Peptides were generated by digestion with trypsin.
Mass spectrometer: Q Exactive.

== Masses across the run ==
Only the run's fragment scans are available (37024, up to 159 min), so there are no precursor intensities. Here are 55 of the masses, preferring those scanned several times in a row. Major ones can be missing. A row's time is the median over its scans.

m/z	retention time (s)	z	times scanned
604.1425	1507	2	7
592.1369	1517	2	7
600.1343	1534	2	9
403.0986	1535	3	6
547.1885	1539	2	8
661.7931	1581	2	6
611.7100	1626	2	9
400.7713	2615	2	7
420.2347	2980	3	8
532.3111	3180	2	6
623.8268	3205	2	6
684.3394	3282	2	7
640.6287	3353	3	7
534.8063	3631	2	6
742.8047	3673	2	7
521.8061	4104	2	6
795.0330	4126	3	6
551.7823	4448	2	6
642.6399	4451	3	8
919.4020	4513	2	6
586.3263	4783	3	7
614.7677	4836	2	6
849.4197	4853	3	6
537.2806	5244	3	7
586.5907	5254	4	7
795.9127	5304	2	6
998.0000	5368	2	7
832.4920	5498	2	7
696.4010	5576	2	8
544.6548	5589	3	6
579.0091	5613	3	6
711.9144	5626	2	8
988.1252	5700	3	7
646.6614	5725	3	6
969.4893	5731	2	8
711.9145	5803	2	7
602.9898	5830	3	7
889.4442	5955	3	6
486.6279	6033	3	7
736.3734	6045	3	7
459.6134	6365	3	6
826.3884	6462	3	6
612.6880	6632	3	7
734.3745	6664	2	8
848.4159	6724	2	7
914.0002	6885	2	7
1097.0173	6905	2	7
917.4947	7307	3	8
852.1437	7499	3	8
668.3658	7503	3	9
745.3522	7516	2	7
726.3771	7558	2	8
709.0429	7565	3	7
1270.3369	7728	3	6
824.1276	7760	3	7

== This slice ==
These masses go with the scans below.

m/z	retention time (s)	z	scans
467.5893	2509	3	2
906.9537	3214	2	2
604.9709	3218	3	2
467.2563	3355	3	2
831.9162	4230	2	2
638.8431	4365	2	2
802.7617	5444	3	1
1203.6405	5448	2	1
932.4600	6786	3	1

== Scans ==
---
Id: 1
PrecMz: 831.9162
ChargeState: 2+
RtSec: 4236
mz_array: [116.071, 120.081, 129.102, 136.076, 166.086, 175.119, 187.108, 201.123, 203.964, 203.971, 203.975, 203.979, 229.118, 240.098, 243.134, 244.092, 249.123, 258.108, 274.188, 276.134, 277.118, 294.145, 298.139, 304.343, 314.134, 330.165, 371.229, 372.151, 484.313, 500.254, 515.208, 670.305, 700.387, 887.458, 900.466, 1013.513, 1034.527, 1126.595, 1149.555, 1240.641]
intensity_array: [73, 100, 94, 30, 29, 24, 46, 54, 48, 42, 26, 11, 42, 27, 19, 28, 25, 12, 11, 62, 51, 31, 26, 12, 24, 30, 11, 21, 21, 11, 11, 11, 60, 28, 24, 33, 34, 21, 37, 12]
Labelled peaks: 120.081 (immonium F) | 166.086 (y1) | 276.134 (y2-18) | 277.118 (y2-17) | 294.145 (y2) | 314.134 (internal SEP) | 330.165 (internal EIS) | 371.229 (b3) | 372.151 (internal NEQ) | 484.313 (b4) | 670.305 (internal PSELNE) | 700.387 (b6) | 1013.513 (b9) | 1126.595 (b10) | 1240.641 (b11)
ID: KIEISEPSELNEQF
Probability correct: 0.99

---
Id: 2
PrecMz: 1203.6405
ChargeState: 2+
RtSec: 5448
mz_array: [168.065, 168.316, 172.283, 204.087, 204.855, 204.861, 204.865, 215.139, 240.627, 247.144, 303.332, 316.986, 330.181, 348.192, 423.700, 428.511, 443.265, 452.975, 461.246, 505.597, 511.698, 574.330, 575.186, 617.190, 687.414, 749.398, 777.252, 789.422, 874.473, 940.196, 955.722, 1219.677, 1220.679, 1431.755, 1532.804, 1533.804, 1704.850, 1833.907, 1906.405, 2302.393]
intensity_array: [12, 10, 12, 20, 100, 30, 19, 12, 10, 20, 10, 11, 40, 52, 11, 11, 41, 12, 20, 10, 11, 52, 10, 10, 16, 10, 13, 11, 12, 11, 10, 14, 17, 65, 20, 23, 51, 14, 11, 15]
Labelled peaks: 215.139 (internal TL) | 247.144 (b2) | 330.181 (b3-18) | 348.192 (b3) | 443.265 (b4-18) | 461.246 (y4) | 574.330 (y5) | 687.414 (y6) | 874.473 (b8) | 1219.677 (y10) | 1220.679 (y10 iso1) | 1431.755 (y12) | 1532.804 (y13) | 1533.804 (y13 iso1) | 1704.850 (y15)
ID: FVTLLQGDTPDQQYLILNTAR
Probability correct: 0.90

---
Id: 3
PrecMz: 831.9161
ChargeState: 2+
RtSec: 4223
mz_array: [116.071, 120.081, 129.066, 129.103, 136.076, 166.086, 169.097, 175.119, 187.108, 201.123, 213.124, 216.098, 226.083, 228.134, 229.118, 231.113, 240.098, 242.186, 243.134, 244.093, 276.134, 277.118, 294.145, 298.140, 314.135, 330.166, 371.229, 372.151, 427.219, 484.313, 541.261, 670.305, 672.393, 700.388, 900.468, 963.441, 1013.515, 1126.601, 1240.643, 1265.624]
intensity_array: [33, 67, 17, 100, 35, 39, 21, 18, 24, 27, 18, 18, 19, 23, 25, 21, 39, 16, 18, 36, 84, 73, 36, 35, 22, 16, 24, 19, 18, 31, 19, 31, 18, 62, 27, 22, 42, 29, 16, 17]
The same precursor as scan 1 and at about the same time. Shared peaks include scan 1's b3, b4, b6, b9, b10, b11, y1 and y2.
Labelled peaks: 120.081 (immonium F) | 166.086 (y1) | 242.186 (b2) | 276.134 (y2-18) | 277.118 (y2-17) | 294.145 (y2) | 314.135 (internal SEP) | 330.166 (internal EIS) | 371.229 (b3) | 372.151 (internal NEQ) | 427.219 (internal ISEP) | 484.313 (b4) | 541.261 (internal PSELN) | 670.305 (internal PSELNE) | 672.393 (a6) | 700.388 (b6) | 963.441 (y8) | 1013.515 (b9) | 1126.601 (b10) | 1240.643 (b11)
ID: KIEISEPSELNEQF
Probability correct: 0.99

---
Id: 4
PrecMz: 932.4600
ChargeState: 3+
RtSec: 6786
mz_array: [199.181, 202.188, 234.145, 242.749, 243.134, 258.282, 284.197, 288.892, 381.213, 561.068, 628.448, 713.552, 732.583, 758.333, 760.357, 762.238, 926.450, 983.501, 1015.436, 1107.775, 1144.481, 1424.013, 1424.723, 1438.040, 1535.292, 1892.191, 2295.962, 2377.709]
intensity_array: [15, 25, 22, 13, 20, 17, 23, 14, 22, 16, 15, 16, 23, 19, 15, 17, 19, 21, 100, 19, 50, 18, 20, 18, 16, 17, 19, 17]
Labelled peaks: 199.181 (a2) | 234.145 (y2) | 243.134 (internal EI) | 284.197 (b3) | 381.213 (y3) | 758.333 (y6) | 926.450 (precursor-17(3+)) | 983.501 (b10) | 1015.436 (y9) | 1144.481 (y10) | 1424.723 (b15)
ID: LLGSPSGEIEVVDAGLLEGAEDDFFSK picked at isotope +1
Probability correct: 0.90

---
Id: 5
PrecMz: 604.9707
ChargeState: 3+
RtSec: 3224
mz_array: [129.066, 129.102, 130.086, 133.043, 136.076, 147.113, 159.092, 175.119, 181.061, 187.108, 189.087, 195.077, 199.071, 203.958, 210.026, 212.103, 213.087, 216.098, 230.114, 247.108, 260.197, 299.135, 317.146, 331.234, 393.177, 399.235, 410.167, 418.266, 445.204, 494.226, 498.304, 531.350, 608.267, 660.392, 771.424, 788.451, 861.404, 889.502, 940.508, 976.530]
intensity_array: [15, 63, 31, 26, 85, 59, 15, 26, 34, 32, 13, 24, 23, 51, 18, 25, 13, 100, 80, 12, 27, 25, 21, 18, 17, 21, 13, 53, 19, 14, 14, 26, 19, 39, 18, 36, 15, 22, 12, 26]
Labelled peaks: 129.102 (y1-18) | 130.086 (y1-17) | 136.076 (immonium Y) | 147.113 (y1) | 189.087 (internal ST) | 199.071 (b2-17) | 212.103 (internal QT-18) | 216.098 (b2) | 230.114 (internal QT) | 260.197 (y2) | 299.135 (b3-18) | 317.146 (b3) | 331.234 (y3) | 393.177 (internal TQY) | 418.266 (y4) | 445.204 (b4) | 494.226 (internal TQYT) | 531.350 (y5) | 608.267 (b5) | 660.392 (y6) | 771.424 (y7-17) | 788.451 (y7) | 889.502 (y8) | 976.530 (y9)
ID: SQTQYTQSTQEISALK
Probability correct: 0.99

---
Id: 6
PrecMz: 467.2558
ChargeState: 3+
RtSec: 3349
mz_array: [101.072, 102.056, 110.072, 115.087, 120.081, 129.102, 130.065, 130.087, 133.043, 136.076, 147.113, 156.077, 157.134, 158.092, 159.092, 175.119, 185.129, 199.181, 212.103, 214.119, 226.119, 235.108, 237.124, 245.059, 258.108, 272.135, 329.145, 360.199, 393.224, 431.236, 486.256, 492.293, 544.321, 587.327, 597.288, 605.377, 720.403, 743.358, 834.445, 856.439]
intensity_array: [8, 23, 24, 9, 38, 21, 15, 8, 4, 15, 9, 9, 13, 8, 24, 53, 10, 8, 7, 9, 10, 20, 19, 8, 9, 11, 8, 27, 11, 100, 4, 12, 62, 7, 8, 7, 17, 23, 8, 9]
Labelled peaks: 101.072 (immonium Q) | 102.056 (immonium E) | 157.134 (internal IA-28) | 158.092 (y1-17) | 175.119 (y1) | 185.129 (internal IA) | 226.119 (b2-18) | 258.108 (internal EQ) | 272.135 (y2-17) | 360.199 (y3) | 431.236 (y4) | 486.256 (b4) | 544.321 (y5) | 597.288 (b5-17) | 743.358 (b6) | 856.439 (b7)
ID: DKLEQELIAANR
Probability correct: 0.98

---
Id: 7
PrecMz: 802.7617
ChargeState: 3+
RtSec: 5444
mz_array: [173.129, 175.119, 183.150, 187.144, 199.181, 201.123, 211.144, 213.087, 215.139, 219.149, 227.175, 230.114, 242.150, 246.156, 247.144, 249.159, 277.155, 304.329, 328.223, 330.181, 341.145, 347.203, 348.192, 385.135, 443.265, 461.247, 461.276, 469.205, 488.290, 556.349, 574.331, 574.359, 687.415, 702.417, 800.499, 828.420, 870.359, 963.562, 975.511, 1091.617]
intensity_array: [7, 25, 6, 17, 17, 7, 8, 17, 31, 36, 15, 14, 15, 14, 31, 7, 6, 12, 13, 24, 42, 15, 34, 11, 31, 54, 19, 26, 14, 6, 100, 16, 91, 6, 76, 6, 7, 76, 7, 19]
Same neutral mass as scan 2, at another charge and at about the same time. Recurring here: scan 2's b2, b3, y4, y5 and y6.
Labelled peaks: 173.129 (internal VT-28) | 175.119 (y1) | 187.144 (internal TL-28) | 199.181 (internal LL-28) | 201.123 (internal VT) | 213.087 (internal PD) | 215.139 (internal TL) | 219.149 (a2) | 227.175 (internal LL) | 242.150 (internal LQ) | 246.156 (y2) | 247.144 (b2) | 249.159 (internal YL-28) | 277.155 (internal YL) | 328.223 (internal TLL) | 330.181 (b3-18) | 341.145 (internal PDQ) | 347.203 (y3) | 348.192 (b3) | 443.265 (b4-18) | 461.247 (y4) | 461.276 (b4) | 469.205 (internal PDQQ) | 556.349 (b5-18) | 574.331 (y5) | 574.359 (b5) | 687.415 (y6) | 702.417 (b6) | 800.499 (y7) | 963.562 (y8) | 975.511 (b9) | 1091.617 (y9)
ID: FVTLLQGDTPDQQYLILNTAR
Probability correct: 0.99

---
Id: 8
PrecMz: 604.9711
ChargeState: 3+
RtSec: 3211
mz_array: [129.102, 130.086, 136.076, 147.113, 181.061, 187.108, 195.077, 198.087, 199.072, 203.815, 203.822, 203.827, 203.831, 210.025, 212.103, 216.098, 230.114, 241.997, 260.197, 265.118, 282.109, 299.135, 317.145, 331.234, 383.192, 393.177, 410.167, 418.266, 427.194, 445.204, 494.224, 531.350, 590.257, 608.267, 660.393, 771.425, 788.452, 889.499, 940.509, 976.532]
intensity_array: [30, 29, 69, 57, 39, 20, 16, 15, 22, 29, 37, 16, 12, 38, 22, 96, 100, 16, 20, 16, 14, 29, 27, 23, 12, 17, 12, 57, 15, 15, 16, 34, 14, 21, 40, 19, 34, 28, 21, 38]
The same precursor as scan 5 and at about the same time. The peaks in common include that scan's y2, y3, y4, y5, y6, y7, y8 and y9.
Labelled peaks: 129.102 (y1-18) | 130.086 (y1-17) | 136.076 (immonium Y) | 147.113 (y1) | 198.087 (b2-18) | 199.072 (b2-17) | 212.103 (internal QT-18) | 216.098 (b2) | 230.114 (internal QT) | 260.197 (y2) | 265.118 (internal YT) | 299.135 (b3-18) | 317.145 (b3) | 331.234 (y3) | 393.177 (internal TQY) | 418.266 (y4) | 427.194 (b4-18) | 445.204 (b4) | 494.224 (internal TQYT) | 531.350 (y5) | 590.257 (b5-18) | 608.267 (b5) | 660.393 (y6) | 771.425 (y7-17) | 788.452 (y7) | 889.499 (y8) | 976.532 (y9)
ID: SQTQYTQSTQEISALK
Probability correct: 0.99

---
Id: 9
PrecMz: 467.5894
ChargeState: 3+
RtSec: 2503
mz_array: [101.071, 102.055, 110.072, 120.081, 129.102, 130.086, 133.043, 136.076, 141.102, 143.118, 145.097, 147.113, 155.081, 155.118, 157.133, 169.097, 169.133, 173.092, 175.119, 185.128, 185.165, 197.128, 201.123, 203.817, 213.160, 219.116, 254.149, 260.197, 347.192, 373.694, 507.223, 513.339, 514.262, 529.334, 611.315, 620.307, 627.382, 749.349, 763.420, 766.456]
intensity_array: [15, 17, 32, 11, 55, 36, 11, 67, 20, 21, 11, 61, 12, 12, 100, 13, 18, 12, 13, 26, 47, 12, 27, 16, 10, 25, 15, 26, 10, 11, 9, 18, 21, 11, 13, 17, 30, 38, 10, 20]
Labelled peaks: 102.055 (immonium E) | 129.102 (y1-18) | 130.086 (y1-17) | 136.076 (immonium Y) | 147.113 (y1) | 201.123 (a2) | 254.149 (internal GPV) | 260.197 (y2) | 513.339 (y5) | 514.262 (b4) | 611.315 (b5) | 627.382 (y6)
ID: VEREPYNGPVIK
Probability correct: 0.99

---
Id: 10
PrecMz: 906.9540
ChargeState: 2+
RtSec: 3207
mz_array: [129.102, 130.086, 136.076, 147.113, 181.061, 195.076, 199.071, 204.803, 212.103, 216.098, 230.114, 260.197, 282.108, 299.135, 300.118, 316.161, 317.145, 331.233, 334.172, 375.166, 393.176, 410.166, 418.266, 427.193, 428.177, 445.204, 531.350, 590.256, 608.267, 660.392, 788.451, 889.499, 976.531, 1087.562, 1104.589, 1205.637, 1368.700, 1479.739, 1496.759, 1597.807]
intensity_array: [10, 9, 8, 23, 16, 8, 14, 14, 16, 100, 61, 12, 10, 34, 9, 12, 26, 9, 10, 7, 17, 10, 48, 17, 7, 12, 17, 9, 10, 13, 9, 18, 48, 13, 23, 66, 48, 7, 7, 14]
Same neutral mass as scan 8, in a different charge state and at about the same time. The peaks in common include scan 8's y2, y3, y4, y5, y6, y7, y8 and y9.
Labelled peaks: 129.102 (y1-18) | 130.086 (y1-17) | 136.076 (immonium Y) | 147.113 (y1) | 199.071 (b2-17) | 212.103 (internal QT-18) | 216.098 (b2) | 230.114 (internal QT) | 260.197 (y2) | 299.135 (b3-18) | 300.118 (b3-17) | 317.145 (b3) | 331.233 (y3) | 375.166 (internal TQY-18) | 393.176 (internal TQY) | 418.266 (y4) | 427.193 (b4-18) | 428.177 (b4-17) | 445.204 (b4) | 531.350 (y5) | 590.256 (b5-18) | 608.267 (b5) | 660.392 (y6) | 788.451 (y7) | 889.499 (y8) | 976.531 (y9) | 1087.562 (y10-17) | 1104.589 (y10) | 1205.637 (y11) | 1368.700 (y12) | 1479.739 (y13-17) | 1496.759 (y13) | 1597.807 (y14)
ID: SQTQYTQSTQEISALK
Probability correct: 0.99

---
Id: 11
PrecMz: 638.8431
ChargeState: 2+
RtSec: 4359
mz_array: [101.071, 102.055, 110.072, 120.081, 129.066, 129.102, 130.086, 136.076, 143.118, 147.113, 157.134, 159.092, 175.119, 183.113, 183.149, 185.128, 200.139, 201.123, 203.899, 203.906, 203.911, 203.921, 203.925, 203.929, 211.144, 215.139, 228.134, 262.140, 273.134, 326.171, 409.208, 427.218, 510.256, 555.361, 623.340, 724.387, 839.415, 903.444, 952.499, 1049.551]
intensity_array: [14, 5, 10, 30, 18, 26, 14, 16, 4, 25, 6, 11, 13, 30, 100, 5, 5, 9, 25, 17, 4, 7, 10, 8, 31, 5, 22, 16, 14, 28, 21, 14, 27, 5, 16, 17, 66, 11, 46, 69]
Labelled peaks: 101.071 (a2) | 120.081 (immonium F) | 129.066 (b2) | 129.102 (y1-18) | 130.086 (y1-17) | 147.113 (y1) | 183.149 (internal PL-28) | 200.139 (a3) | 211.144 (internal PL) | 215.139 (internal TL) | 228.134 (b3) | 262.140 (y2) | 326.171 (internal PLD) | 409.208 (y3) | 427.218 (internal PLDT) | 510.256 (y4) | 623.340 (y5) | 724.387 (y6) | 839.415 (y7) | 952.499 (y8) | 1049.551 (y9)
ID: GAVPLDTLTFDK
Probability correct: 0.99

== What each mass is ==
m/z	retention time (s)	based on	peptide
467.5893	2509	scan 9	VEREPYNGPVIK
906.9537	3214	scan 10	SQTQYTQSTQEISALK
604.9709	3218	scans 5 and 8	SQTQYTQSTQEISALK
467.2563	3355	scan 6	DKLEQELIAANR
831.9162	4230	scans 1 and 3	KIEISEPSELNEQF
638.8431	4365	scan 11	GAVPLDTLTFDK
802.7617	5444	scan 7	FVTLLQGDTPDQQYLILNTAR
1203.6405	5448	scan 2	FVTLLQGDTPDQQYLILNTAR
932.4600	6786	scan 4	LLGSPSGEIEVVDAGLLEGAEDDFFSK picked at isotope +1